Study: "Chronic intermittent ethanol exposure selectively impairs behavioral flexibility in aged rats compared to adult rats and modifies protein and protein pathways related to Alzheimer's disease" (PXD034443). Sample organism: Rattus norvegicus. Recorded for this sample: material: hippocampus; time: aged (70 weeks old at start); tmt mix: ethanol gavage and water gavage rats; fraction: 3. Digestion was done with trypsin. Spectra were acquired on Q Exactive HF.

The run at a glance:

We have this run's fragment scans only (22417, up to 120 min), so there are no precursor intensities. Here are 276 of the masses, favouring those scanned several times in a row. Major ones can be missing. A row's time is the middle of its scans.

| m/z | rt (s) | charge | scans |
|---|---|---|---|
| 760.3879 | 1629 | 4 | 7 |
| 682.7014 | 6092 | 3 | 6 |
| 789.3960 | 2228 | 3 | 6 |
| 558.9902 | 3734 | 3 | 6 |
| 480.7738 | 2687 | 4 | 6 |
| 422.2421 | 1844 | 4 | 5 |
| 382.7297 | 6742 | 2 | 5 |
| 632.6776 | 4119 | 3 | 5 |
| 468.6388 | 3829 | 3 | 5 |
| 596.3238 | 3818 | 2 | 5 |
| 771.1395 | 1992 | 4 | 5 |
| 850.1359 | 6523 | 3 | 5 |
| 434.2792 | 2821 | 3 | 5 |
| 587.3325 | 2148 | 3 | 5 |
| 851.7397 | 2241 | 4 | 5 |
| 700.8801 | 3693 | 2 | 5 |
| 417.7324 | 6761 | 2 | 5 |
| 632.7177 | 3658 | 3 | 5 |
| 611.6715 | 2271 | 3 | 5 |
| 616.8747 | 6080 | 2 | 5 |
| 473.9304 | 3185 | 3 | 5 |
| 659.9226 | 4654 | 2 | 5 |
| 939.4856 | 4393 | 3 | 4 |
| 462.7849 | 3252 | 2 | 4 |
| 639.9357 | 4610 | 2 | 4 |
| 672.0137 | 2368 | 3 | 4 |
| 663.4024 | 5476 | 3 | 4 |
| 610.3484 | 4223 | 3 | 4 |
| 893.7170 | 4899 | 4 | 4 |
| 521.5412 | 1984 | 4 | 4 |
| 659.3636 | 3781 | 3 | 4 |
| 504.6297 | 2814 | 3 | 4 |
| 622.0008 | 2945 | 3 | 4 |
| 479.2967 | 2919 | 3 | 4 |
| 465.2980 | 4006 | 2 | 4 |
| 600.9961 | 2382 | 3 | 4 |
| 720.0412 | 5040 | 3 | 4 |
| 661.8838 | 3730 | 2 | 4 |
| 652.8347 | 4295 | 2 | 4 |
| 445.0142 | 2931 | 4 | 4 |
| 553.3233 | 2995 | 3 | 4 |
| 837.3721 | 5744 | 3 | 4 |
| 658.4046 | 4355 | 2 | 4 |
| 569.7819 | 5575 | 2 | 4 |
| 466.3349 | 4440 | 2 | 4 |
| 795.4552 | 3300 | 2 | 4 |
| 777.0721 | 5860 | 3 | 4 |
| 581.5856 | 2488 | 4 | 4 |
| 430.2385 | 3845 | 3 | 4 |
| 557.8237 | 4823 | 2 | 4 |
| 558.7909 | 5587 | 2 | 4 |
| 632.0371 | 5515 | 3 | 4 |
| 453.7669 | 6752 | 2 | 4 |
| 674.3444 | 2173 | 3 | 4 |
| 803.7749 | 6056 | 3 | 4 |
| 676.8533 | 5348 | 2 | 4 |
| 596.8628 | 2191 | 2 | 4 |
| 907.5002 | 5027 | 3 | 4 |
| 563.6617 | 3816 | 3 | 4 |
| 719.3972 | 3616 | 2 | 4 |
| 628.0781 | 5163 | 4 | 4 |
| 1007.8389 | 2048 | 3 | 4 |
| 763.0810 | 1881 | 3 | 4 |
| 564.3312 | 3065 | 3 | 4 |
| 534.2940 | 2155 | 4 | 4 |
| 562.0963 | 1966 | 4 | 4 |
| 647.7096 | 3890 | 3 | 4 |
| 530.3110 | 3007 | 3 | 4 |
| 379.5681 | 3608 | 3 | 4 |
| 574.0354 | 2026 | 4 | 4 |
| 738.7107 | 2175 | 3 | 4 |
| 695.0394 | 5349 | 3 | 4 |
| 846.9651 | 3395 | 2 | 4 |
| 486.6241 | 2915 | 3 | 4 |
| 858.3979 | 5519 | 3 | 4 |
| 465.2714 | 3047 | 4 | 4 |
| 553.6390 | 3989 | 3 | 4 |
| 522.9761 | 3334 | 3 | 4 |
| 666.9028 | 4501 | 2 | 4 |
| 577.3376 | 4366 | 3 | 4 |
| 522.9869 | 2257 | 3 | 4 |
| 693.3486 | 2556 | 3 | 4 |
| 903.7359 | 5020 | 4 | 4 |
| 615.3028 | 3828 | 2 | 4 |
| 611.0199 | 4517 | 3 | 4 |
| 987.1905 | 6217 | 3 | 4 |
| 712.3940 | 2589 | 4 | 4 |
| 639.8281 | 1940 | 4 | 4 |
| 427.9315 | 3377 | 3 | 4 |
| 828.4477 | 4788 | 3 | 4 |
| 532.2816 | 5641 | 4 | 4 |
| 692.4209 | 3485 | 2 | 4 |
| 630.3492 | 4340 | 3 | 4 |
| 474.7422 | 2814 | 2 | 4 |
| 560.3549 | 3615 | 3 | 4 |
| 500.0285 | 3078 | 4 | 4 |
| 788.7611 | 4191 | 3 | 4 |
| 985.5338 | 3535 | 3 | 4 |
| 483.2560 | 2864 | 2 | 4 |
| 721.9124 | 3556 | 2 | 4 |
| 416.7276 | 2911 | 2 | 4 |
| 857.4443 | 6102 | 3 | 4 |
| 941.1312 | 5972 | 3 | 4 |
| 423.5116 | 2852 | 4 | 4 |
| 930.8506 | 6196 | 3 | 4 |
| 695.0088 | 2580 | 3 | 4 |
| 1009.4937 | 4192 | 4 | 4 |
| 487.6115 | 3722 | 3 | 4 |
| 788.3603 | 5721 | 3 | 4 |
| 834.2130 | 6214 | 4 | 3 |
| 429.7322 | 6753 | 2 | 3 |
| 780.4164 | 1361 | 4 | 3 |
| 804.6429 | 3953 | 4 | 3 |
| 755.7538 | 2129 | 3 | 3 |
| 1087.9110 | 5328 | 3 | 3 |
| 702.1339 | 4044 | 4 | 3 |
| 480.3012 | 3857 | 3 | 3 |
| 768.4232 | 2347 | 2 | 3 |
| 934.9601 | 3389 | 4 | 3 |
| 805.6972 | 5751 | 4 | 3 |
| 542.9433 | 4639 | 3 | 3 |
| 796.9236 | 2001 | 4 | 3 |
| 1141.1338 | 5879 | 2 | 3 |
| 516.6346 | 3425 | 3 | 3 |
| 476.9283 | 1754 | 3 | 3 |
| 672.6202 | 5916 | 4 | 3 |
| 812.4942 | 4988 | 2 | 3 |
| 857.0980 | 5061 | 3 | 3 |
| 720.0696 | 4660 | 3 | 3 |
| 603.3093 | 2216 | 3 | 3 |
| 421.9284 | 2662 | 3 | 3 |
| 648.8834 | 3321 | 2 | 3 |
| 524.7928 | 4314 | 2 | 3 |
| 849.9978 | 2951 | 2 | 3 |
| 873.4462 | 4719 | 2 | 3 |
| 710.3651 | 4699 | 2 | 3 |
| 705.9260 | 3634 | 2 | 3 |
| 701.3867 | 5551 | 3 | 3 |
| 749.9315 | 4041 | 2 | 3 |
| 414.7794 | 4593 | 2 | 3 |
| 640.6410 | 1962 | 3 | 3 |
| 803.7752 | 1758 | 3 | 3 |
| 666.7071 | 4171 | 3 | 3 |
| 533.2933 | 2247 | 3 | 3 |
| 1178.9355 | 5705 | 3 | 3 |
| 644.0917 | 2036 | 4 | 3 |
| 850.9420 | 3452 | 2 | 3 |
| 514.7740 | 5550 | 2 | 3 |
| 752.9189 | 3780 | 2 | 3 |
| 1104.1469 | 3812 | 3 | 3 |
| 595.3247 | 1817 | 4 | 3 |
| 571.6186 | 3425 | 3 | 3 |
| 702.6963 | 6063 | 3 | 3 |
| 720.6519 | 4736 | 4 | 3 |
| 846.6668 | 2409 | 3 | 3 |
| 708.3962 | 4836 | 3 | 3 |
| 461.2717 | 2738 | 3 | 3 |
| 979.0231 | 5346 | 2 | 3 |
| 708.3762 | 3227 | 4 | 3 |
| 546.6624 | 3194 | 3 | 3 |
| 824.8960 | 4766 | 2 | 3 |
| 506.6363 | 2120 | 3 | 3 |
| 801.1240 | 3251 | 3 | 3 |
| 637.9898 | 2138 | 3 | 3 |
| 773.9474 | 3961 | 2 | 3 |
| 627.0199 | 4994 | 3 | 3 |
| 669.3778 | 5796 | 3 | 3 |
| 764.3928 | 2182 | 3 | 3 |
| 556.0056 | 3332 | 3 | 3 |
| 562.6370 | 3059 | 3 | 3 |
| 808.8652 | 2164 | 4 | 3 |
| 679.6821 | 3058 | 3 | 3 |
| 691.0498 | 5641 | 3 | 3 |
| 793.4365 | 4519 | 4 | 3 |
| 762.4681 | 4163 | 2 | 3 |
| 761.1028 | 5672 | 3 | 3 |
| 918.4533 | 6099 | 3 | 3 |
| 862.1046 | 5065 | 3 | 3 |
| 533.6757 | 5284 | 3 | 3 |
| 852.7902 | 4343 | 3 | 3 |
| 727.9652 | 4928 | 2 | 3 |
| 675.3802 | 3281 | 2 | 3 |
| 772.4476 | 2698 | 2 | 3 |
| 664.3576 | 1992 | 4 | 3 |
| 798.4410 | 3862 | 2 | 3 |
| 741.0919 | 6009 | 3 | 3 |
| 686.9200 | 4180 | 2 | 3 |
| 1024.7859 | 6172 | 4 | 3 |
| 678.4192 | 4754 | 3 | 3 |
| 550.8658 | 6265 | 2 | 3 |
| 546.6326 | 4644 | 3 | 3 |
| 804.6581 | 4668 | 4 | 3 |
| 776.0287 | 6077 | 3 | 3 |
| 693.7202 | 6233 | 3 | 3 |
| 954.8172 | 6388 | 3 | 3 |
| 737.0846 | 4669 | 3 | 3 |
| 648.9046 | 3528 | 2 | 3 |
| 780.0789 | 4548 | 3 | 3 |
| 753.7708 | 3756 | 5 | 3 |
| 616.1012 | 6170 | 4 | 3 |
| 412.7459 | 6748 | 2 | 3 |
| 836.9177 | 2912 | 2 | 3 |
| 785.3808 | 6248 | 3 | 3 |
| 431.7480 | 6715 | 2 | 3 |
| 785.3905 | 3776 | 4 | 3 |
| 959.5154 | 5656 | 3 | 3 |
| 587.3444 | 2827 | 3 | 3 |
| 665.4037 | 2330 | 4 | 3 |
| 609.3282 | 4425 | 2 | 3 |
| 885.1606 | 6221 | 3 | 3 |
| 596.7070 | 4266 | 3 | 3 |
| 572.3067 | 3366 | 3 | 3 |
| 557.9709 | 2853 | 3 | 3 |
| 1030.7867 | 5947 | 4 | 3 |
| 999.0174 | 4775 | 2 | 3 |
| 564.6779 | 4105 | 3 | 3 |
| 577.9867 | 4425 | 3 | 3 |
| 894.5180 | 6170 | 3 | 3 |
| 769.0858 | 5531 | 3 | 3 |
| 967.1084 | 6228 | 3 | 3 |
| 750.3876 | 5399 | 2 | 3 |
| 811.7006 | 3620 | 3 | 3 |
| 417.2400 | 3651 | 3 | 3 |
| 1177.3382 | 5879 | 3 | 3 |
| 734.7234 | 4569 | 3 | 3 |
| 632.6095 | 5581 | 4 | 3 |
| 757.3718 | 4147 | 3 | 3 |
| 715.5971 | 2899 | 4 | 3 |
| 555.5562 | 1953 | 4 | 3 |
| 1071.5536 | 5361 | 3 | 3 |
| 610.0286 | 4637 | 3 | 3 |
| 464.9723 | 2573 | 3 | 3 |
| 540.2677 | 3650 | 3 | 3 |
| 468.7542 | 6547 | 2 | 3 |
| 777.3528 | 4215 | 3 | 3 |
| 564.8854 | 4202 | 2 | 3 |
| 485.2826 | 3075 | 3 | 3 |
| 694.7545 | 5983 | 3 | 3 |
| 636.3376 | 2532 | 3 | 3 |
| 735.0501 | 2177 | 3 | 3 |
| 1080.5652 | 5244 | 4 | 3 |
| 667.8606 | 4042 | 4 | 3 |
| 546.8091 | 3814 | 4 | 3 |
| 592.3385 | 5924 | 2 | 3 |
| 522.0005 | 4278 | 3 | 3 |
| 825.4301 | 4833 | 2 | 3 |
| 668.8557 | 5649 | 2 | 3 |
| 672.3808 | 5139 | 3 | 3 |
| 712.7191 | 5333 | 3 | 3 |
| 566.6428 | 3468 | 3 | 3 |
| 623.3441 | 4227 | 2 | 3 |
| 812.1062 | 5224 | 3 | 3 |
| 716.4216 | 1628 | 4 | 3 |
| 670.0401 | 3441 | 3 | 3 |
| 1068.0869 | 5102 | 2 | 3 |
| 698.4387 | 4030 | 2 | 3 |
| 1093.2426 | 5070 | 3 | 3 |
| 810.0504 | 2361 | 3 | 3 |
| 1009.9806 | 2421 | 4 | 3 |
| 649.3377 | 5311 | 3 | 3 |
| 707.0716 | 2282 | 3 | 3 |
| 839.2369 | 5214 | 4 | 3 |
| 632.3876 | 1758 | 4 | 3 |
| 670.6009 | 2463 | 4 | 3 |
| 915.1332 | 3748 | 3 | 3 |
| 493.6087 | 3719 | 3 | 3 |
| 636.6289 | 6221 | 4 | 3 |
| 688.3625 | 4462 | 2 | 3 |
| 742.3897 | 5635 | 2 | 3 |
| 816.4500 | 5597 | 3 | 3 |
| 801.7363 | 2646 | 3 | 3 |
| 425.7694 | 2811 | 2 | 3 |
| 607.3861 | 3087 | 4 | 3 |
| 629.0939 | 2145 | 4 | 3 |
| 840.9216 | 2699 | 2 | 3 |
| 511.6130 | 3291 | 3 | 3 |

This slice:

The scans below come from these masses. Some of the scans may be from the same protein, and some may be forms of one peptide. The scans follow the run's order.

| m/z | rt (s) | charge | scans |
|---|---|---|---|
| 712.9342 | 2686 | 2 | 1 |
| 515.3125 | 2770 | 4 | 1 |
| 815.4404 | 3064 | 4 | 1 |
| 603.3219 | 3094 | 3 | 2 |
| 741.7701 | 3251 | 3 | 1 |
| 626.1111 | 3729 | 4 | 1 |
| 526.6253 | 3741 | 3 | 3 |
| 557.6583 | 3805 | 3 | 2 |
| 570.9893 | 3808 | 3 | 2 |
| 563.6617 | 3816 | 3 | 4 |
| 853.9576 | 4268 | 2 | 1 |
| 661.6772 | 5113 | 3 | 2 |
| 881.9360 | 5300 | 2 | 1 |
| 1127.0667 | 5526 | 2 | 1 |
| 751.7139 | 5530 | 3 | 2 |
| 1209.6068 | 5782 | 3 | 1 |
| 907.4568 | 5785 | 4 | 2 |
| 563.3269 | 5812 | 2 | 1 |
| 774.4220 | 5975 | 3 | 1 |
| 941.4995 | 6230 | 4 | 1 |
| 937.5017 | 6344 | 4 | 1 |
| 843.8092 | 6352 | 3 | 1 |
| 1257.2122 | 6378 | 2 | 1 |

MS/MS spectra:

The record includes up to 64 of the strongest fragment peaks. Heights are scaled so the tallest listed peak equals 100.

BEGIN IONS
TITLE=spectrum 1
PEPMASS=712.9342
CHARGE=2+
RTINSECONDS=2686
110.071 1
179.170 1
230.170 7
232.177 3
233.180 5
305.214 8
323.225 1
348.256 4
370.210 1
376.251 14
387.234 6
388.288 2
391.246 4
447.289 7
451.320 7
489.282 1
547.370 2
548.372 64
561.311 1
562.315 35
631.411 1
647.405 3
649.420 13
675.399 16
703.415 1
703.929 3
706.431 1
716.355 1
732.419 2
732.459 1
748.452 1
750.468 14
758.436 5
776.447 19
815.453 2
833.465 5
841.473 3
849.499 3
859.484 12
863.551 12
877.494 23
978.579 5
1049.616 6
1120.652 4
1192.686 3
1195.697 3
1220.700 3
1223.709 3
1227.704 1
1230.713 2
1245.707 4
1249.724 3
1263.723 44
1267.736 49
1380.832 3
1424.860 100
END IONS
Candidate: (tmtpro)-AADITTPK(tmtpro) [99%]
Fragment matches:
305.214 intact tag
348.256 a1
376.251 b1
447.289 b2
451.320 y1
548.372 y2
562.315 b3
631.411 y3-H2O
647.405 a4
649.420 y3
675.399 b4
703.929 parent-H2O++
732.459 y4-H2O
748.452 a5
750.468 y4
758.436 b5-H2O
776.447 b5
849.499 a6
859.484 b6-H2O
863.551 y5
877.494 b6
978.579 y6
1049.616 y7
1424.860 parent

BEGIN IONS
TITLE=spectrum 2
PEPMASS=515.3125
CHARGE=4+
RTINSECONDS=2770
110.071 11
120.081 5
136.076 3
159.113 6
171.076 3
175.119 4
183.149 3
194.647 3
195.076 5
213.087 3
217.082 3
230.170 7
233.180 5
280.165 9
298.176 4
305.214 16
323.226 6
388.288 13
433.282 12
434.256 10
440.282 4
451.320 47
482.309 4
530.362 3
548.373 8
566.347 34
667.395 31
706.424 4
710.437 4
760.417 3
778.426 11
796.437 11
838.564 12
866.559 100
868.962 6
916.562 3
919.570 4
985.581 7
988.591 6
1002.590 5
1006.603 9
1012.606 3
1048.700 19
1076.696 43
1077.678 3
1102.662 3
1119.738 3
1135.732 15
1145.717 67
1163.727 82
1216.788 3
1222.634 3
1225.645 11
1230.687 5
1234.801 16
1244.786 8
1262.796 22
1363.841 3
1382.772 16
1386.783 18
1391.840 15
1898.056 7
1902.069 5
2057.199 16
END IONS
Candidate: (tmtpro)-EK(tmtpro)PLSVETDK(tmtpro) [99%]
Fragment matches:
217.082 int(TD)
280.165 int(PLS-H2O)
298.176 int(PLS)
305.214 intact tag
434.256 b1
451.320 y1
482.309 b3++
530.362 int(K(tmtpro)P)
566.347 y2
667.395 y3
778.426 y4-H2O
796.437 y4
838.564 a2
866.559 b2
1048.700 a4
1076.696 b4
1135.732 a5
1145.717 b5-H2O
1163.727 b5
1234.801 a6
1244.786 b6-H2O
1262.796 b6
1363.841 a7
1391.840 b7

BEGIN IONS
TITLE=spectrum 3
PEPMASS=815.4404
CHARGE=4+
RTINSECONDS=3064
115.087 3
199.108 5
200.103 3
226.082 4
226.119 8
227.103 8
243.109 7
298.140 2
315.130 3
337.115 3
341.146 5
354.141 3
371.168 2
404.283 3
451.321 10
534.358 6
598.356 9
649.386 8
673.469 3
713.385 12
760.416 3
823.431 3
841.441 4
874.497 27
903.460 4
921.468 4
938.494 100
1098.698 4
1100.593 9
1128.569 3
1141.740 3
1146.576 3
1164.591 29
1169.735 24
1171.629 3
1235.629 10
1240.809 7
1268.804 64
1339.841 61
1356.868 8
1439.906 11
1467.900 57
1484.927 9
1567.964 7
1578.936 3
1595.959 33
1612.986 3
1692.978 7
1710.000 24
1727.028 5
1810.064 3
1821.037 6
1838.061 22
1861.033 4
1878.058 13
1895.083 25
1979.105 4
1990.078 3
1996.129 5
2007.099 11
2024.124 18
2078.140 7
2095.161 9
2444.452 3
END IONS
Candidate: (tmtpro)-VLRPQVTAVAQQNQGEAPEPQDM(ox)K(tmtpro) [99%]
Fragment matches:
199.108 int(PE-CO)
200.103 int(AQ)
226.119 int(PQ)
227.103 int(PE)
243.109 int(QN)
298.140 int(EAP)
315.130 int(QGE)
341.146 int(PQD)
371.168 int(QQN)
404.283 b1
451.321 y1
534.358 y2-CH4SO
598.356 y2
649.386 y3-CH4SO
673.469 b3
713.385 y3
823.431 y4-H2O
841.441 y4
874.497 y5-CH4SO
921.468 y5-NH3
938.494 y5
1098.698 b7
1100.593 y7-CH4SO
1141.740 a8
1146.576 y7-H2O
1164.591 y7
1169.735 b8
1171.629 y8-CH4SO
1235.629 y8
1240.809 a9
1268.804 b9
1339.841 b10
1439.906 a11
1467.900 b11
1567.964 a12
1578.936 b12-NH3
1595.959 b12
1692.978 b13-NH3
1710.000 b13
1810.064 a14
1821.037 b14-NH3
1838.061 b14
1878.058 b15-NH3
1895.083 b15
1996.129 a16
2007.099 b16-NH3
2024.124 b16
2078.140 b17-NH3
2095.161 b17

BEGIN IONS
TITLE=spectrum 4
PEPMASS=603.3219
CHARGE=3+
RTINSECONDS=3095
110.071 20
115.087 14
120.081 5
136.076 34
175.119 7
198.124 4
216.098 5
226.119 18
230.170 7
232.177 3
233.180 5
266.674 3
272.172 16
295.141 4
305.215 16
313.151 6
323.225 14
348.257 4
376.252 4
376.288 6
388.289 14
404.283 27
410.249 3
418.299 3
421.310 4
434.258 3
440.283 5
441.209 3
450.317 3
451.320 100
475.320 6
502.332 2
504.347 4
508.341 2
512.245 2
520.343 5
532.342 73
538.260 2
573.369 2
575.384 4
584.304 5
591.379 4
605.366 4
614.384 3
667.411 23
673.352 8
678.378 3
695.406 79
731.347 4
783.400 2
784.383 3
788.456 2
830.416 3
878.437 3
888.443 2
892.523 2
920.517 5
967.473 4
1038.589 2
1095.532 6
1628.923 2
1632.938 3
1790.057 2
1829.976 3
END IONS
Candidate: (tmtpro)-VQYPQSQAC(triox)K(tmtpro) [90%]
Fragment matches:
136.076 immonium Y
198.124 int(PQ-CO)
216.098 int(QS)
226.119 int(PQ)
295.141 int(PQS-H2O)
305.215 intact tag
313.151 int(PQS)
376.288 a1
404.283 b1
441.209 int(PQSQ)
451.320 y1
504.347 a2
512.245 int(PQSQA)
532.342 b2
584.304 y2-H2O
667.411 a3
673.352 y3
678.378 b3-NH3
695.406 b3
783.400 y4-H2O
784.383 y4-NH3
888.443 y5
892.523 a5
920.517 b5

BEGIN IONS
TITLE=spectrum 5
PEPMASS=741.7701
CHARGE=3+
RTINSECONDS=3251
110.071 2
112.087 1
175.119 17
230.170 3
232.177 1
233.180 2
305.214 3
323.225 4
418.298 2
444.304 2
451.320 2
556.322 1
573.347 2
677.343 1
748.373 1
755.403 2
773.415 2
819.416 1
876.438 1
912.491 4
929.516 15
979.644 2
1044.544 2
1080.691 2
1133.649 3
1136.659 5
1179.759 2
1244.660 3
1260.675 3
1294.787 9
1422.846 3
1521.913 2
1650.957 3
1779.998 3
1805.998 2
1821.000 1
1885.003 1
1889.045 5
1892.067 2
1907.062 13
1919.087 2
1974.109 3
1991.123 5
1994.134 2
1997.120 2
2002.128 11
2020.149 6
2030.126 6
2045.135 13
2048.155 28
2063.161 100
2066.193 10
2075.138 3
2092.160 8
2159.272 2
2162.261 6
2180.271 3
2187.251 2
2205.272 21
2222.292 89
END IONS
Candidate: (tmtpro)-IK(tmtpro)ETVDQVEELRR [99%]
Fragment matches:
112.087 immonium R-NH3
175.119 y1
305.214 intact tag
418.298 b1
444.304 y3
556.322 y4-NH3
573.347 y4
912.491 y7-NH3
929.516 y7
979.644 b3
1044.544 y8
1080.691 b4
1179.759 b5
1244.660 y10
1294.787 b6
1422.846 b7
1521.913 b8
1650.957 b9
1779.998 b10
1805.998 y12

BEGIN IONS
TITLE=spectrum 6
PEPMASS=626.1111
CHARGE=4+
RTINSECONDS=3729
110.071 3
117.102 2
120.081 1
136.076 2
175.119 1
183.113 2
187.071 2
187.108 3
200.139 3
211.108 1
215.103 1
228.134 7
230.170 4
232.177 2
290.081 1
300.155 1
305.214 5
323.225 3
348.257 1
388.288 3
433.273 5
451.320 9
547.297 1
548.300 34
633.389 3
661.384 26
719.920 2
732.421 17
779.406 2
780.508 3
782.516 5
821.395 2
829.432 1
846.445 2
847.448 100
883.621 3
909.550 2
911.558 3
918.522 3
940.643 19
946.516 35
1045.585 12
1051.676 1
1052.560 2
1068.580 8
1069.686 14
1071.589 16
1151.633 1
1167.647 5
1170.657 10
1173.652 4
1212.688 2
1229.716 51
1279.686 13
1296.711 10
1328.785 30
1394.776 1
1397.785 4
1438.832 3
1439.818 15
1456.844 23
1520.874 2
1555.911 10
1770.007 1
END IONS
Candidate: (tmtpro)-QDLADVVQVC(cam)EGK(tmtpro)K(tmtpro) [99%]
Fragment matches:
187.071 int(AD)
187.108 int(DV-CO)
200.139 int(VQ-CO)
215.103 int(DV)
228.134 int(VQ)
290.081 int(C(cam)E)
300.155 int(DLA)
305.214 intact tag
433.273 b1
451.320 y1
548.300 b2
633.389 a3
661.384 b3
719.920 y7-H2O++
732.421 b4
779.406 int(C(cam)EGK(tmtpro))
829.432 b5-H2O
847.448 b5
883.621 y2
918.522 a6
940.643 y3
946.516 b6
1045.585 b7
1051.676 y4-H2O
1069.686 y4
1173.652 b8
1212.688 y5-NH3
1229.716 y5
1328.785 y6
1438.832 y7-H2O
1439.818 y7-NH3
1456.844 y7
1555.911 y8
1770.007 y10

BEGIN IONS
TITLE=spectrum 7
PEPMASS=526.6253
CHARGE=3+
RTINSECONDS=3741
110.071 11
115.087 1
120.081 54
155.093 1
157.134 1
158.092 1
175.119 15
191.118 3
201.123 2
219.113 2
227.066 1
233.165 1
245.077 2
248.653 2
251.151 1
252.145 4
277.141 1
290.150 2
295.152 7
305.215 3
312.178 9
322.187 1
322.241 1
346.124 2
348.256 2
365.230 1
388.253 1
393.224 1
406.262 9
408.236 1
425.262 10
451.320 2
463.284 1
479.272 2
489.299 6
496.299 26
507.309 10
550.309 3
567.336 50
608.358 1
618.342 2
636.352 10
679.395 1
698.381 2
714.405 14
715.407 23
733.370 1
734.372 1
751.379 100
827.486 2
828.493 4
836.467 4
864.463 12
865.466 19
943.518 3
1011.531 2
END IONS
Candidate: (tmtpro)-TTEDLFAAIHR [99%]
Fragment matches:
110.071 immonium H
120.081 immonium F
158.092 y1-NH3
175.119 y1
191.118 int(FA-CO)
219.113 int(FA)
227.066 int(ED-H2O)
245.077 int(ED)
248.653 y4++
251.151 int(IH)
290.150 int(FAA)
295.152 y2-NH3
305.215 intact tag
312.178 y2
322.187 int(AIH)
346.124 int(TED)
393.224 int(AAIH)
406.262 b1
408.236 y3-NH3
425.262 y3
479.272 y4-NH3
489.299 b2-H2O
496.299 y4
507.309 b2
550.309 y5-NH3
567.336 y5
608.358 a3
618.342 b3-H2O
636.352 b3
714.405 y6
733.370 b4-H2O
751.379 b4
827.486 y7
836.467 a5
864.463 b5
1011.531 b6

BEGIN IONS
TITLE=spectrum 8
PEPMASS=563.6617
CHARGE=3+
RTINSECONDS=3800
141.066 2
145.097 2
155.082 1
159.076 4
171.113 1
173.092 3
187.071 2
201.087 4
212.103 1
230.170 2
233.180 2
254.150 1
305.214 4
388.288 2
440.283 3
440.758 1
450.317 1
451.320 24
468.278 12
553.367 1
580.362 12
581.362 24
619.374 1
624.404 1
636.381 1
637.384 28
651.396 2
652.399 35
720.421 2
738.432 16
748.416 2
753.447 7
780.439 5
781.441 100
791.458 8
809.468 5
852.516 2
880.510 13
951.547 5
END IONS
Candidate: (tmtpro)-YLAEVATGEK(tmtpro) [99%]
Fragment matches:
141.066 int(TG-H2O)
145.097 int(AT-CO)
155.082 int(AT-H2O)
159.076 int(TG)
171.113 int(VA)
173.092 int(AT)
187.071 int(GE)
201.087 int(AE)
305.214 intact tag
440.283 a1
451.320 y1
468.278 b1
553.367 a2
580.362 y2
581.362 b2
619.374 y3-H2O
624.404 a3
637.384 y3
652.399 b3
720.421 y4-H2O
738.432 y4
753.447 a4
781.441 b4
791.458 y5-H2O
809.468 y5
852.516 a5
880.510 b5
951.547 b6

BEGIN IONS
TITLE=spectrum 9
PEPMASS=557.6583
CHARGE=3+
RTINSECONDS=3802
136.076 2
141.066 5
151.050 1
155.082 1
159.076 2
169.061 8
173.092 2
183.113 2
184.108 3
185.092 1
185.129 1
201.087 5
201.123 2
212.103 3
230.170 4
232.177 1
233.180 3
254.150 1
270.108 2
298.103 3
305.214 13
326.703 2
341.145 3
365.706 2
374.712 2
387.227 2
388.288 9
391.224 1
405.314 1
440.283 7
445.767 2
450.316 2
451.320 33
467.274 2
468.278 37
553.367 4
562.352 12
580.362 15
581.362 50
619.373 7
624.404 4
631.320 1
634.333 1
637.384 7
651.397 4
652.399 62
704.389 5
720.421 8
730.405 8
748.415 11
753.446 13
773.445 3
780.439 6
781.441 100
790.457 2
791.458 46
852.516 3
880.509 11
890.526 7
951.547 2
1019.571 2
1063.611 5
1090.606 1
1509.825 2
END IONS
Relative to scan 8, this peptide measures about 18.01 Da lighter. Shared peaks include that scan's b2, b3, b4, b5, b6, y1, y2 and y3. Shifted by that mass: scan 8's y4 to 720.421, y5 to 791.458.
Candidate: (tmtpro)-YLAEVAT(-h2o)GEK(tmtpro) [90%]
Fragment matches:
136.076 immonium Y
141.066 int(T(-h2o)G)
155.082 int(AT(-h2o))
173.092 int(AE-CO)
185.129 int(LA)
201.087 int(AE)
212.103 int(AT(-h2o)G)
254.150 int(VAT(-h2o))
270.108 int(T(-h2o)GE)
305.214 intact tag
341.145 int(AT(-h2o)GE)
387.227 y5-H2O++
440.283 a1
445.767 y6++
451.320 y1
468.278 b1
553.367 a2
562.352 y2-H2O
580.362 y2
581.362 b2
619.373 y3-H2O
624.404 a3
637.384 y3
652.399 b3
720.421 y4
753.446 a4
773.445 y5-H2O
781.441 b4
791.458 y5
852.516 a5
880.509 b5
890.526 y6
951.547 b6
1019.571 y7
1090.606 y8

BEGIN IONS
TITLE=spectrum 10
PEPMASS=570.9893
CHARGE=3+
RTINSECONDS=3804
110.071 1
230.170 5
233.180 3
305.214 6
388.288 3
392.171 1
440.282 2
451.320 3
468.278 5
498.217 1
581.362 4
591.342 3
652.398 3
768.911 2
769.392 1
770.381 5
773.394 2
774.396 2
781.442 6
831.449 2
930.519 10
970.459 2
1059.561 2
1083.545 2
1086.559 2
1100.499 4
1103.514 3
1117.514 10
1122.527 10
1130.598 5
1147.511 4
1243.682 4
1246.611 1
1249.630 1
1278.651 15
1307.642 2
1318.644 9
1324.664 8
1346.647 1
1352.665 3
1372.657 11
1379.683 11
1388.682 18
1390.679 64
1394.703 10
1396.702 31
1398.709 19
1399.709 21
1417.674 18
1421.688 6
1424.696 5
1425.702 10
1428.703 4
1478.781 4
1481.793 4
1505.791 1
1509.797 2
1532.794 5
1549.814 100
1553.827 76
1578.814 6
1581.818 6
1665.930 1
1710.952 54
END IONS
Candidate: (tmtpro)-YLAEVATGEK(tmtpro) plus a sodium ion in place of a proton (+21.982 Da), site not determined [40%]
Fragment matches:
305.214 intact tag
440.282 a1
451.320 y1
468.278 b1
581.362 b2
652.398 b3
781.442 b4
831.449 y5
930.519 y6
1059.561 y7
1130.598 y8
1243.682 y9
1710.952 parent

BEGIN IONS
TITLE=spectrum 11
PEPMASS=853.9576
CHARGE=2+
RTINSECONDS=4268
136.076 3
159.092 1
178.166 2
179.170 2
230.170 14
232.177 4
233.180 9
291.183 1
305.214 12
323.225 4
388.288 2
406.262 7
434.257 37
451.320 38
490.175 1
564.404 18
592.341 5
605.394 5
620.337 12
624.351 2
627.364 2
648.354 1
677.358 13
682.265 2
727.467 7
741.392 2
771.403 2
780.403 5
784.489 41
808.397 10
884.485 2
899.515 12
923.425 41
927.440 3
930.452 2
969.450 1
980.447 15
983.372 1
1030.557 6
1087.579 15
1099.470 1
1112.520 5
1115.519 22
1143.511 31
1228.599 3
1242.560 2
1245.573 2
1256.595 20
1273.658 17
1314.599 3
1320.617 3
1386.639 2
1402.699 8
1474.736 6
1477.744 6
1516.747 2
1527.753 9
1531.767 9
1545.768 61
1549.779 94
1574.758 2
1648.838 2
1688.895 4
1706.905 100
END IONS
Candidate: (tmtpro)-EWGMDGYIK(tmtpro) [99%]
Fragment matches:
136.076 immonium Y
159.092 immonium W
305.214 intact tag
406.262 a1
434.257 b1
451.320 y1
490.175 int(WGMD)
564.404 y2
592.341 a2
620.337 b2
677.358 b3
727.467 y3
780.403 a4
784.489 y4
808.397 b4
899.515 y5
923.425 b5
980.447 b6
1030.557 y6
1087.579 y7
1115.519 a7
1143.511 b7
1228.599 a8
1256.595 b8
1273.658 y8
1706.905 parent

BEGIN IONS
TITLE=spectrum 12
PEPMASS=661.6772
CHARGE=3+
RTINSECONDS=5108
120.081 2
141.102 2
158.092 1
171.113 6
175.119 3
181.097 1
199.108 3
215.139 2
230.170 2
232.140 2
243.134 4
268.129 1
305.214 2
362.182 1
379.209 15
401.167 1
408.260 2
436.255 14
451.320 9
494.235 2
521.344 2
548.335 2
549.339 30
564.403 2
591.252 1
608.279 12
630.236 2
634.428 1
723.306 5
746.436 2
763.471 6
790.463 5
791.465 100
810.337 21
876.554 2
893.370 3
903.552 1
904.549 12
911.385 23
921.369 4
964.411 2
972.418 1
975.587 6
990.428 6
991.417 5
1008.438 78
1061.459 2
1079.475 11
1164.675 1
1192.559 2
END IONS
Candidate: (tmtpro)-MILEIAPTSDNDFGR [99%]
Fragment matches:
120.081 immonium F
158.092 y1-NH3
171.113 int(PT-CO)
175.119 y1
181.097 int(PT-H2O)
199.108 int(PT)
215.139 int(LE-CO)
232.140 y2
243.134 int(LE)
305.214 intact tag
362.182 y3-NH3
379.209 y3
401.167 int(PTSD)
408.260 a1
436.255 b1
494.235 y4
521.344 a2
549.339 b2
591.252 y5-NH3
608.279 y5
630.236 int(PTSDND)
634.428 a3
723.306 y6
763.471 a4
791.465 b4
810.337 y7
876.554 a5
893.370 y8-H2O
904.549 b5
911.385 y8
975.587 b6
990.428 y9-H2O
991.417 y9-NH3
1008.438 y9
1061.459 y10-H2O
1079.475 y10
1192.559 y11

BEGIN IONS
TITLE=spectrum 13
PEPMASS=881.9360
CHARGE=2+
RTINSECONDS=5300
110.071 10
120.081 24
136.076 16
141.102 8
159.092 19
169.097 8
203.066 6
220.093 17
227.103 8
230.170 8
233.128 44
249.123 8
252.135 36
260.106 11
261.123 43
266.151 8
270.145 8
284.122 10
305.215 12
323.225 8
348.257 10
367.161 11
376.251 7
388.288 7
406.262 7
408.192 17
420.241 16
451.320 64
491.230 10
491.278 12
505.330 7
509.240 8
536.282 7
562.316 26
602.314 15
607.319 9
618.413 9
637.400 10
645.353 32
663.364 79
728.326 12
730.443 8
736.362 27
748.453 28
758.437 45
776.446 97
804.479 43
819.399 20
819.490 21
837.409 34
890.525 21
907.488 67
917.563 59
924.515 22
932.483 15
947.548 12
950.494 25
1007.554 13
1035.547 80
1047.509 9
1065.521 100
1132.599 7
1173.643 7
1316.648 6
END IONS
Candidate: (tmtpro)-DAATIMQPYFTSN [99%]
Fragment matches:
120.081 immonium F
136.076 immonium Y
203.066 y2-NH3
220.093 y2
305.215 intact tag
408.192 int(PYF)
420.241 b1
491.278 b2
509.240 int(PYFT)
562.316 b3
645.353 b4-H2O
663.364 b4
728.326 y6
748.453 a5
758.437 b5-H2O
776.446 b5
907.488 b6
1007.554 a7
1035.547 b7
1132.599 b8

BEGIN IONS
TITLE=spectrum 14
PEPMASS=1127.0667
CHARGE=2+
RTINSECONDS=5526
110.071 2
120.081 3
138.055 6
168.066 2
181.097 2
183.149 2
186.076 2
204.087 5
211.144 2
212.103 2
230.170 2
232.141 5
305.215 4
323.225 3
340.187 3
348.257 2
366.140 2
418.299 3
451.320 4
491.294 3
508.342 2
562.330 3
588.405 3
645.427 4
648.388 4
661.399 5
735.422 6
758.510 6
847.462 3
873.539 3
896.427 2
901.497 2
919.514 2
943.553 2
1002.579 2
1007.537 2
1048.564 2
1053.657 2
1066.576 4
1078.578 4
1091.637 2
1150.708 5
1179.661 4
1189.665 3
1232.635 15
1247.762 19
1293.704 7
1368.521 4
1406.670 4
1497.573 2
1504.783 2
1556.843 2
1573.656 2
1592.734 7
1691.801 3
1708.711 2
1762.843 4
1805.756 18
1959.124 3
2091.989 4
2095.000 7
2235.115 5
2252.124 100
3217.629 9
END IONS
Candidate: (tmtpro)-WAVGEGPLNEFAFSPDGR [90%]
Fragment matches:
120.081 immonium F
232.141 y2
305.215 intact tag
491.294 b1
562.330 b2
661.399 b3
847.462 b5
896.427 y8
1406.670 y13
1504.783 b11
1592.734 y15
1691.801 y16
1762.843 y17

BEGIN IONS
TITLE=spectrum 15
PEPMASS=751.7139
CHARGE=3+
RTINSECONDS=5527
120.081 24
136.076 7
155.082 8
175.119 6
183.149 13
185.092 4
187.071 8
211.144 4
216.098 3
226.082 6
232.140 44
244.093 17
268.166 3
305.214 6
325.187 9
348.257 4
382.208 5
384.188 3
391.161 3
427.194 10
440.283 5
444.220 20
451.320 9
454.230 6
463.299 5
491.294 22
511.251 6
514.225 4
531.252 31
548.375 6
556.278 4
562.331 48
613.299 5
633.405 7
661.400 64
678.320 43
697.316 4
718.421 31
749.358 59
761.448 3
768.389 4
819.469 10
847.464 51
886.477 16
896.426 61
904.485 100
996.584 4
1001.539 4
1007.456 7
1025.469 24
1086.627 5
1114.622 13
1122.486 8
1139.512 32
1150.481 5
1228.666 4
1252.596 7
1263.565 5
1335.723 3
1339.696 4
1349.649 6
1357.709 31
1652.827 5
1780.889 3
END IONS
Same neutral mass as scan 14, at another charge and at about the same time. Recurring here: scan 14's b1, b2, b3, b5, y2 and y8.
Candidate: (tmtpro)-WAVGEGPLNEFAFSPDGR [99%]
Fragment matches:
120.081 immonium F
155.082 int(GP)
175.119 y1
183.149 int(PL-CO)
185.092 int(SP)
187.071 int(GE)
211.144 int(PL)
216.098 int(NE-CO)
226.082 int(NE-H2O)
232.140 y2
244.093 int(NE)
268.166 int(GPL)
305.214 intact tag
325.187 int(PLN)
382.208 int(GPLN)
391.161 int(NEF)
427.194 y4-NH3
444.220 y4
454.230 int(PLNE)
463.299 a1
491.294 b1
514.225 y5-NH3
531.252 y5
562.331 b2
633.405 a3
661.400 b3
678.320 y6
718.421 b4
749.358 y7
819.469 a5
847.464 b5
886.477 b6-H2O
896.426 y8
904.485 b6
1001.539 b7
1007.456 y9-H2O
1025.469 y9
1086.627 a8
1114.622 b8
1122.486 y10-NH3
1139.512 y10
1228.666 b9
1252.596 y11
1339.696 b10-H2O
1349.649 y12
1357.709 b10

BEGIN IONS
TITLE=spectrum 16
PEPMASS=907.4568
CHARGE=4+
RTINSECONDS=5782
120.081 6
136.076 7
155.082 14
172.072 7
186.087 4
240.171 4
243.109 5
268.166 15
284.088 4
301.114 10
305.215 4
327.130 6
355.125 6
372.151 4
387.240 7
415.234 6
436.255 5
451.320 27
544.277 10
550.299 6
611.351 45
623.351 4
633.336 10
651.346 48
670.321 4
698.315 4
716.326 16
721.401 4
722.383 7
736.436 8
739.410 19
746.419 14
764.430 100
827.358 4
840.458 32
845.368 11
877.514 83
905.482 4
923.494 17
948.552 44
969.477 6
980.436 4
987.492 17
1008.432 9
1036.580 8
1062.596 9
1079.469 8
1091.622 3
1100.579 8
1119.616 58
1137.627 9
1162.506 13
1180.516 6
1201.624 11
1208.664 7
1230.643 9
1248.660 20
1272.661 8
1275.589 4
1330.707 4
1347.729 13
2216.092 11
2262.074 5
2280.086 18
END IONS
Candidate: (tmtpro)-MNTLLANGEVPGLFEGDEYATLM(ox)TQC(cam)K(tmtpro) [99%]
Fragment matches:
120.081 immonium F
136.076 immonium Y
155.082 int(PG)
172.072 int(NG)
186.087 int(AN)
243.109 int(ANG)
268.166 int(PGL)
301.114 int(NGE)
305.215 intact tag
372.151 int(ANGE)
415.234 int(PGLF)
436.255 b1
451.320 y1
544.277 int(PGLFE)
550.299 b2
611.351 y2
623.351 a3
633.336 b3-H2O
651.346 b3
721.401 y3-H2O
722.383 y3-NH3
736.436 a4
739.410 y3
746.419 b4-H2O
764.430 b4
840.458 y4
877.514 b5
923.494 y5-CH4SO
948.552 b6
969.477 y5-H2O
987.492 y5
1036.580 y6-CH4SO
1062.596 b7
1091.622 a8
1100.579 y6
1119.616 b8
1137.627 y7-CH4SO
1201.624 y7
1208.664 y8-CH4SO
1230.643 b9-H2O
1248.660 b9
1272.661 y8
1330.707 b10-NH3
1347.729 b10
2216.092 y17-CH4SO
2262.074 y17-H2O
2280.086 y17

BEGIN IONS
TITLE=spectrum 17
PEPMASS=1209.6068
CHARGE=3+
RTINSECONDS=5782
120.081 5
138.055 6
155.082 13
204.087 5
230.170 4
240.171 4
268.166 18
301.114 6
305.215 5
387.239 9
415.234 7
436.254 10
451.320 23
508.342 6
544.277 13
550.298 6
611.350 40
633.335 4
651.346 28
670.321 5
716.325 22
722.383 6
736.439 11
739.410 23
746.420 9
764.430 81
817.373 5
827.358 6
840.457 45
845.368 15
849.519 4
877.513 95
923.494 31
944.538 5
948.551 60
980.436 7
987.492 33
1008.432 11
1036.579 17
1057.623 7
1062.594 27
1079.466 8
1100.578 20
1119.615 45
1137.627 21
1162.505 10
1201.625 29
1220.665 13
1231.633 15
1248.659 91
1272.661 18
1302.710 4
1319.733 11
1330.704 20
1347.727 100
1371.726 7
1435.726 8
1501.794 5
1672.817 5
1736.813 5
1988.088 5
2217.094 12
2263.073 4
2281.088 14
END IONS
Same neutral mass as scan 16, at another charge and at about the same time. The peaks in common include scan 16's y1, y2, y3, y4, y5, y6, y7 and y8.
Candidate: (tmtpro)-MNTLLANGEVPGLFEGDEYATLM(ox)TQC(cam)K(tmtpro) [99%]
Fragment matches:
120.081 immonium F
155.082 int(PG)
268.166 int(PGL)
301.114 int(NGE)
305.215 intact tag
415.234 int(PGLF)
436.254 b1
451.320 y1
544.277 int(PGLFE)
550.298 b2
611.350 y2
633.335 b3-H2O
651.346 b3
722.383 y3-NH3
736.439 a4
739.410 y3
746.420 b4-H2O
764.430 b4
840.457 y4
849.519 a5
877.513 b5
923.494 y5-CH4SO
948.551 b6
987.492 y5
1036.579 y6-CH4SO
1062.594 b7
1100.578 y6
1119.615 b8
1137.627 y7-CH4SO
1201.625 y7
1220.665 a9
1231.633 b9-NH3
1248.659 b9
1272.661 y8
1319.733 a10
1330.704 b10-NH3
1347.727 b10
1371.726 y9-CH4SO
1435.726 y9
1501.794 b12
1672.817 y12-CH4SO
1736.813 y12
2263.073 y17-NH3

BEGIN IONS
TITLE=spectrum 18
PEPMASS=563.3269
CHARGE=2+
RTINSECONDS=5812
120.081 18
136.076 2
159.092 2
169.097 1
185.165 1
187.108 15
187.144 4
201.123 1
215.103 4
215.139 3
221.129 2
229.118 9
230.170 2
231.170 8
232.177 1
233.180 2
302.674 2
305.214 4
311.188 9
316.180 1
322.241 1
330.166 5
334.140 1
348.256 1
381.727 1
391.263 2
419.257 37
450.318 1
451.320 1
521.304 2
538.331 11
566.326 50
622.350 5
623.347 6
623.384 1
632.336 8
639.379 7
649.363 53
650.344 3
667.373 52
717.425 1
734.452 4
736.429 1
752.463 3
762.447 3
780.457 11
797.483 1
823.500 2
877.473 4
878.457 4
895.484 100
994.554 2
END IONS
Candidate: (tmtpro)-NFTLDVI [99%]
Fragment matches:
120.081 immonium F
187.108 int(DV-CO)
187.144 int(TL-CO)
201.123 int(LD-CO)
215.103 int(DV)
215.139 int(TL)
229.118 int(LD)
231.170 y2
305.214 intact tag
330.166 int(TLD)
391.263 a1
419.257 b1
538.331 a2
566.326 b2
639.379 a3
649.363 b3-H2O
650.344 b3-NH3
667.373 b3
752.463 a4
762.447 b4-H2O
780.457 b4
877.473 b5-H2O
878.457 b5-NH3
895.484 b5
994.554 b6

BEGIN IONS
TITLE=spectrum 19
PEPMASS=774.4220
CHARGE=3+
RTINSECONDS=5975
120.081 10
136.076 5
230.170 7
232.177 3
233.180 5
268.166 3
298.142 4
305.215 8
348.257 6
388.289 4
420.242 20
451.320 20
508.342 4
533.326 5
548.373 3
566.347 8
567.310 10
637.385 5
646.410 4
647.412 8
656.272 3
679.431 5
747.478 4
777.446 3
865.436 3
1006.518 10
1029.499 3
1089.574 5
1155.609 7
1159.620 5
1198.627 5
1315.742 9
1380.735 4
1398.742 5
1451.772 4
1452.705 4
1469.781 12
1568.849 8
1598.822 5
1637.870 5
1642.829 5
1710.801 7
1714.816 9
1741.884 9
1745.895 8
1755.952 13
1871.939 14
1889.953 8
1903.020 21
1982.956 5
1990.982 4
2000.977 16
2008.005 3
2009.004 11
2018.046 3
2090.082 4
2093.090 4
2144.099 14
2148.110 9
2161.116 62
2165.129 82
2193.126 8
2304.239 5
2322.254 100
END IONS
Candidate: (tmtpro)-DFPLNDLLSATELDK(tmtpro), carrying a sodium ion in place of a proton (+21.982 Da) at an undetermined site [90%]
Fragment matches:
120.081 immonium F
305.215 intact tag
420.242 b1
451.320 y1
566.347 y2
567.310 b2
679.431 y3
777.446 b4
1006.518 b6
1089.574 y7
1315.742 y9
1642.829 b12

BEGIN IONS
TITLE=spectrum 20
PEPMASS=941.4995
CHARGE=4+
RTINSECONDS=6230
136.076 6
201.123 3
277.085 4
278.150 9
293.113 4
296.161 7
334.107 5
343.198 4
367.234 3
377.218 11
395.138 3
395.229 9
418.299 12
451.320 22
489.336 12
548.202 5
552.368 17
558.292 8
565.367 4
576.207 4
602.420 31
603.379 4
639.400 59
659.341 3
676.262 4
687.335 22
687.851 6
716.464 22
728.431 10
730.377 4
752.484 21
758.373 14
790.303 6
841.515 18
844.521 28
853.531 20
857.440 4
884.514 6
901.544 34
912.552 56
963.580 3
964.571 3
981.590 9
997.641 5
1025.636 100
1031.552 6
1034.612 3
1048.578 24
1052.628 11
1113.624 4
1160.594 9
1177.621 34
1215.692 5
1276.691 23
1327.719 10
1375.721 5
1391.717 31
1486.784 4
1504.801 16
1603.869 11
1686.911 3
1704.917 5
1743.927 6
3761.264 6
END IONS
Candidate: (tmtpro)-LAINQGM(ox)EVDLVTGLAIEEAC(cam)YAQTISTK(tmtpro) [99%]
Fragment matches:
136.076 immonium Y
201.123 int(VT)
277.085 int(M(ox)E)
334.107 int(GM(ox)E)
343.198 int(QTI)
395.138 int(AC(cam)Y)
418.299 b1
451.320 y1
489.336 b2
552.368 y2
602.420 b3
639.400 y3
716.464 b4
752.484 y4
844.521 b5
853.531 y5
884.514 b6-NH3
901.544 b6
963.580 y6-H2O
964.571 y6-NH3
981.590 y6
1031.552 b7-NH3
1034.612 y7-H2O
1048.578 b7
1052.628 y7
1113.624 b8-CH4SO
1160.594 b8-NH3
1177.621 b8
1215.692 y8
1276.691 b9
1327.719 b10-CH4SO
1375.721 y9
1391.717 b10
1486.784 b11-H2O
1504.801 b11
1603.869 b12
1686.911 b13-H2O
1704.917 b13
1743.927 b14-H2O

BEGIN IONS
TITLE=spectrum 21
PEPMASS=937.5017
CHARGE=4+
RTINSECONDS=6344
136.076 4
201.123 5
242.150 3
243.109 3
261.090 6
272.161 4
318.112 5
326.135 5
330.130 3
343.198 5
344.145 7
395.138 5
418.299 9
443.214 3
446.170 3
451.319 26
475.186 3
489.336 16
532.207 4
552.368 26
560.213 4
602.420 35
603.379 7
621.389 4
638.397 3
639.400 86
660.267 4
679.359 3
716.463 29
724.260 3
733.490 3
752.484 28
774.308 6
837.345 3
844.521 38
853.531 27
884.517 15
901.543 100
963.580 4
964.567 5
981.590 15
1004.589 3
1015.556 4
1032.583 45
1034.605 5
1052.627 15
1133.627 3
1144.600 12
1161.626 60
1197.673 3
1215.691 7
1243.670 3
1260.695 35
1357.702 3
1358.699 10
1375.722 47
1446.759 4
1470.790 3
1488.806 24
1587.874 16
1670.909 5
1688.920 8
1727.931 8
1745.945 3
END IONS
Compared with scan 20, the neutral mass is about 15.99 Da lighter. Recurring here: scan 20's y1, y2, y3, y4, y5, y6, y7 and y8. Shifted by that mass: scan 20's b7 to 1032.583, b8 to 1161.626, b9 to 1260.695, b10 to 1375.722, b11 to 1488.806.
Candidate: (tmtpro)-LAINQGMEVDLVTGLAIEEAC(cam)YAQTISTK(tmtpro) [98%]
Fragment matches:
136.076 immonium Y
201.123 int(VT)
242.150 int(GLA)
243.109 int(NQ)
261.090 int(ME)
272.161 int(TGL)
318.112 int(GME)
326.135 int(EVD-H2O)
330.130 int(EEA)
343.198 int(QTI)
344.145 int(EVD)
395.138 int(AC(cam)Y)
418.299 b1
443.214 int(AIEE)
446.170 int(QGME)
451.319 y1
475.186 int(MEVD)
489.336 b2
552.368 y2
602.420 b3
621.389 y3-H2O
639.400 y3
679.359 y9-H2O++
716.463 b4
752.484 y4
844.521 b5
853.531 y5
884.517 b6-NH3
901.543 b6
963.580 y6-H2O
964.567 y6-NH3
981.590 y6
1004.589 a7
1015.556 b7-NH3
1032.583 b7
1052.627 y7
1133.627 a8
1144.600 b8-NH3
1161.626 b8
1197.673 y8-H2O
1215.691 y8
1243.670 b9-NH3
1260.695 b9
1357.702 b10-H2O
1358.699 b10-NH3
1375.722 b10
1446.759 y10
1470.790 b11-H2O
1488.806 b11
1587.874 b12
1670.909 b13-H2O
1688.920 b13
1727.931 b14-H2O
1745.945 b14

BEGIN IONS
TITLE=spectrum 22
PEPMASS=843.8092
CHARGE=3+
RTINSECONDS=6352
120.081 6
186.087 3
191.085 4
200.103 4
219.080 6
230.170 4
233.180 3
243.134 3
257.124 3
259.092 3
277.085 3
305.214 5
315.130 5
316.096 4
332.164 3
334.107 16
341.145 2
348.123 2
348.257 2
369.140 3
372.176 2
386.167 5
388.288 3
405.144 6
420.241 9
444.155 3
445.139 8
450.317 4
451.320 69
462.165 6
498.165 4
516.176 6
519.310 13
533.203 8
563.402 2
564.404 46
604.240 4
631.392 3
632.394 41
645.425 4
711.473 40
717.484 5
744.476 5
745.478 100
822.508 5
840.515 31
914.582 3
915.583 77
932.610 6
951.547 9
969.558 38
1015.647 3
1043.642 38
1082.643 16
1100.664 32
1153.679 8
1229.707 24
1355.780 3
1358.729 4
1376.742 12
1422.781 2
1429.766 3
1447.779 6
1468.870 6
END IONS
Candidate: (tmtpro)-DVLLVAQGEM(ox)ALEEFLK(tmtpro) [99%]
Fragment matches:
120.081 immonium F
186.087 int(QG)
191.085 int(M(ox)A-CO)
200.103 int(AQ)
219.080 int(M(ox)A)
243.134 int(LE)
257.124 int(AQG)
259.092 int(EE)
277.085 int(EM(ox))
305.214 intact tag
315.130 int(QGE)
316.096 int(GEM(ox)-H2O)
332.164 int(M(ox)AL)
334.107 int(GEM(ox))
348.123 int(EM(ox)A)
372.176 int(LEE)
386.167 int(AQGE)
405.144 int(GEM(ox)A)
420.241 b1
451.320 y1
462.165 int(QGEM(ox))
519.310 b2
564.404 y2
632.394 b3
711.473 y3
717.484 a4
745.478 b4
822.508 y4-H2O
840.515 y4
915.583 b6
951.547 y5-H2O
969.558 y5
1015.647 a7
1043.642 b7
1082.643 y6
1100.664 b8
1153.679 y7
1229.707 b9
1358.729 b10-H2O
1376.742 b10
1422.781 y10-CH4SO
1429.766 y9
1447.779 b11

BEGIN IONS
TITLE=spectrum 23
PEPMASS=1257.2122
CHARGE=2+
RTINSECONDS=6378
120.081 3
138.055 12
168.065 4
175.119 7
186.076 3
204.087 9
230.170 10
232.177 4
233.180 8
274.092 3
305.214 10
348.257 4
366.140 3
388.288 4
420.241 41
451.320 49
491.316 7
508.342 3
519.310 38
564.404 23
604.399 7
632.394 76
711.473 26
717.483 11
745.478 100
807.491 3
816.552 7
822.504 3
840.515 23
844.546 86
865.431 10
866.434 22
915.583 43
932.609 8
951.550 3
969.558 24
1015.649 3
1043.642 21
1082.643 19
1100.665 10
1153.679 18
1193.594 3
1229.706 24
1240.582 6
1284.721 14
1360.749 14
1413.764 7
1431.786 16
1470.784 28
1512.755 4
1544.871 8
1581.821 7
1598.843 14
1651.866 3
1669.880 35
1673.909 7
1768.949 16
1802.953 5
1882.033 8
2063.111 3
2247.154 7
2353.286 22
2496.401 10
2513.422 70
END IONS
Compared with scan 22, the neutral mass is about 16.00 Da lighter. Recurring here: that scan's b9, y1, y2, y3, y4, y5, y6 and y7. Shifted by that mass: that scan's b10 to 1360.749, b11 to 1431.786, y9 to 1413.764.
Candidate: (tmtpro)-DVLLVAQGEMALEEFLK(tmtpro) [99%]
Fragment matches:
120.081 immonium F
305.214 intact tag
420.241 b1
451.320 y1
491.316 a2
519.310 b2
564.404 y2
604.399 a3
632.394 b3
711.473 y3
717.483 a4
745.478 b4
816.552 a5
822.504 y4-H2O
840.515 y4
844.546 b5
915.583 b6
951.550 y5-H2O
969.558 y5
1015.649 a7
1043.642 b7
1082.643 y6
1100.665 b8
1153.679 y7
1229.706 b9
1284.721 y8
1360.749 b10
1413.764 y9
1431.786 b11
1470.784 y10
1544.871 b12
1581.821 y11-NH3
1598.843 y11
1651.866 y12-H2O
1669.880 y12
1673.909 b13
1768.949 y13
1802.953 b14
1882.033 y14
2063.111 b16
2513.422 parent

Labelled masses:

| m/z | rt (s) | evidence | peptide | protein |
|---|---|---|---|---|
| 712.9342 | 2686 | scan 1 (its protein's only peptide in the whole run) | (tmtpro)-AADITTPK(tmtpro) | Psip1 (rests on one peptide) |
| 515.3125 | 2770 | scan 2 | (tmtpro)-EK(tmtpro)PLSVETDK(tmtpro) | Ro60 |
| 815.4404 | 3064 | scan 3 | (tmtpro)-VLRPQVTAVAQQNQGEAPEPQDM(ox)K(tmtpro) | Dync1h1 |
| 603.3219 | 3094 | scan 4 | (tmtpro)-VQYPQSQAC(triox)K(tmtpro) | Dync1h1 |
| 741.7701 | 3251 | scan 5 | (tmtpro)-IK(tmtpro)ETVDQVEELRR | Dync1h1 |
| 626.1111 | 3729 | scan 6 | (tmtpro)-QDLADVVQVC(cam)EGK(tmtpro)K(tmtpro) | Dync1h1 |
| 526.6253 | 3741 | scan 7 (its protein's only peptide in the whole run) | (tmtpro)-TTEDLFAAIHR | Nhsl1 (rests on one peptide) |
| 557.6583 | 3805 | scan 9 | (tmtpro)-YLAEVAT(-h2o)GEK(tmtpro) | Ywhag |
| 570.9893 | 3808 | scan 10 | (tmtpro)-YLAEVATGEK(tmtpro) plus a sodium ion in place of a proton (+21.982 Da), site not determined (only a guess) | Ywhag, if the peptide is right |
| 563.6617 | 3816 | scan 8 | (tmtpro)-YLAEVATGEK(tmtpro) | Ywhag |
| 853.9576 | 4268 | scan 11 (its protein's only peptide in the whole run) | (tmtpro)-EWGMDGYIK(tmtpro) | Ctsl (rests on one peptide) |
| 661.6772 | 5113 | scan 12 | (tmtpro)-MILEIAPTSDNDFGR | Ncam2 |
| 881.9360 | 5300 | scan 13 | (tmtpro)-DAATIMQPYFTSN | Dync1h1 |
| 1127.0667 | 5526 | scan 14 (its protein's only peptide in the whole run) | (tmtpro)-WAVGEGPLNEFAFSPDGR | Dmwd (rests on one peptide) |
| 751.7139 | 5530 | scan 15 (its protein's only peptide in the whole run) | (tmtpro)-WAVGEGPLNEFAFSPDGR | Dmwd (rests on one peptide) |
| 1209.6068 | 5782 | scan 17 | (tmtpro)-MNTLLANGEVPGLFEGDEYATLM(ox)TQC(cam)K(tmtpro) | Dync1h1 |
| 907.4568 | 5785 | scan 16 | (tmtpro)-MNTLLANGEVPGLFEGDEYATLM(ox)TQC(cam)K(tmtpro) | Dync1h1 |
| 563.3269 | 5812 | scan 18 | (tmtpro)-NFTLDVI | Ro60 |
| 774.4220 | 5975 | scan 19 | (tmtpro)-DFPLNDLLSATELDK(tmtpro) plus a sodium ion in place of a proton (+21.982 Da), site not determined | Dync1h1 |
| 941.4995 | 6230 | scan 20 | (tmtpro)-LAINQGM(ox)EVDLVTGLAIEEAC(cam)YAQTISTK(tmtpro) | Auh |
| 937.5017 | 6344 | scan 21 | (tmtpro)-LAINQGMEVDLVTGLAIEEAC(cam)YAQTISTK(tmtpro) | Auh |
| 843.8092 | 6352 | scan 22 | (tmtpro)-DVLLVAQGEM(ox)ALEEFLK(tmtpro) | Dync1h1 |
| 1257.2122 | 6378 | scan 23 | (tmtpro)-DVLLVAQGEMALEEFLK(tmtpro) | Dync1h1 |

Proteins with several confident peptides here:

- Scans 2 and 18: 2 peptides of Ro60, Y RNA binding protein (Ro60, A0ABK0LK12). These scans cover residues 236-245 and 553-559 of its 559 residues.
- Scans 3, 4, 5, 6, 13, 16, 17, 19, 22 and 23: 8 peptides of Cytoplasmic dynein 1 heavy chain 1 (Dync1h1, P38650). These scans cover residues 336-350, 481-504, 623-632, 1446-1462, 2416-2428, 3006-3032, 3206-3218 and 4427-4440 of its 4644 residues.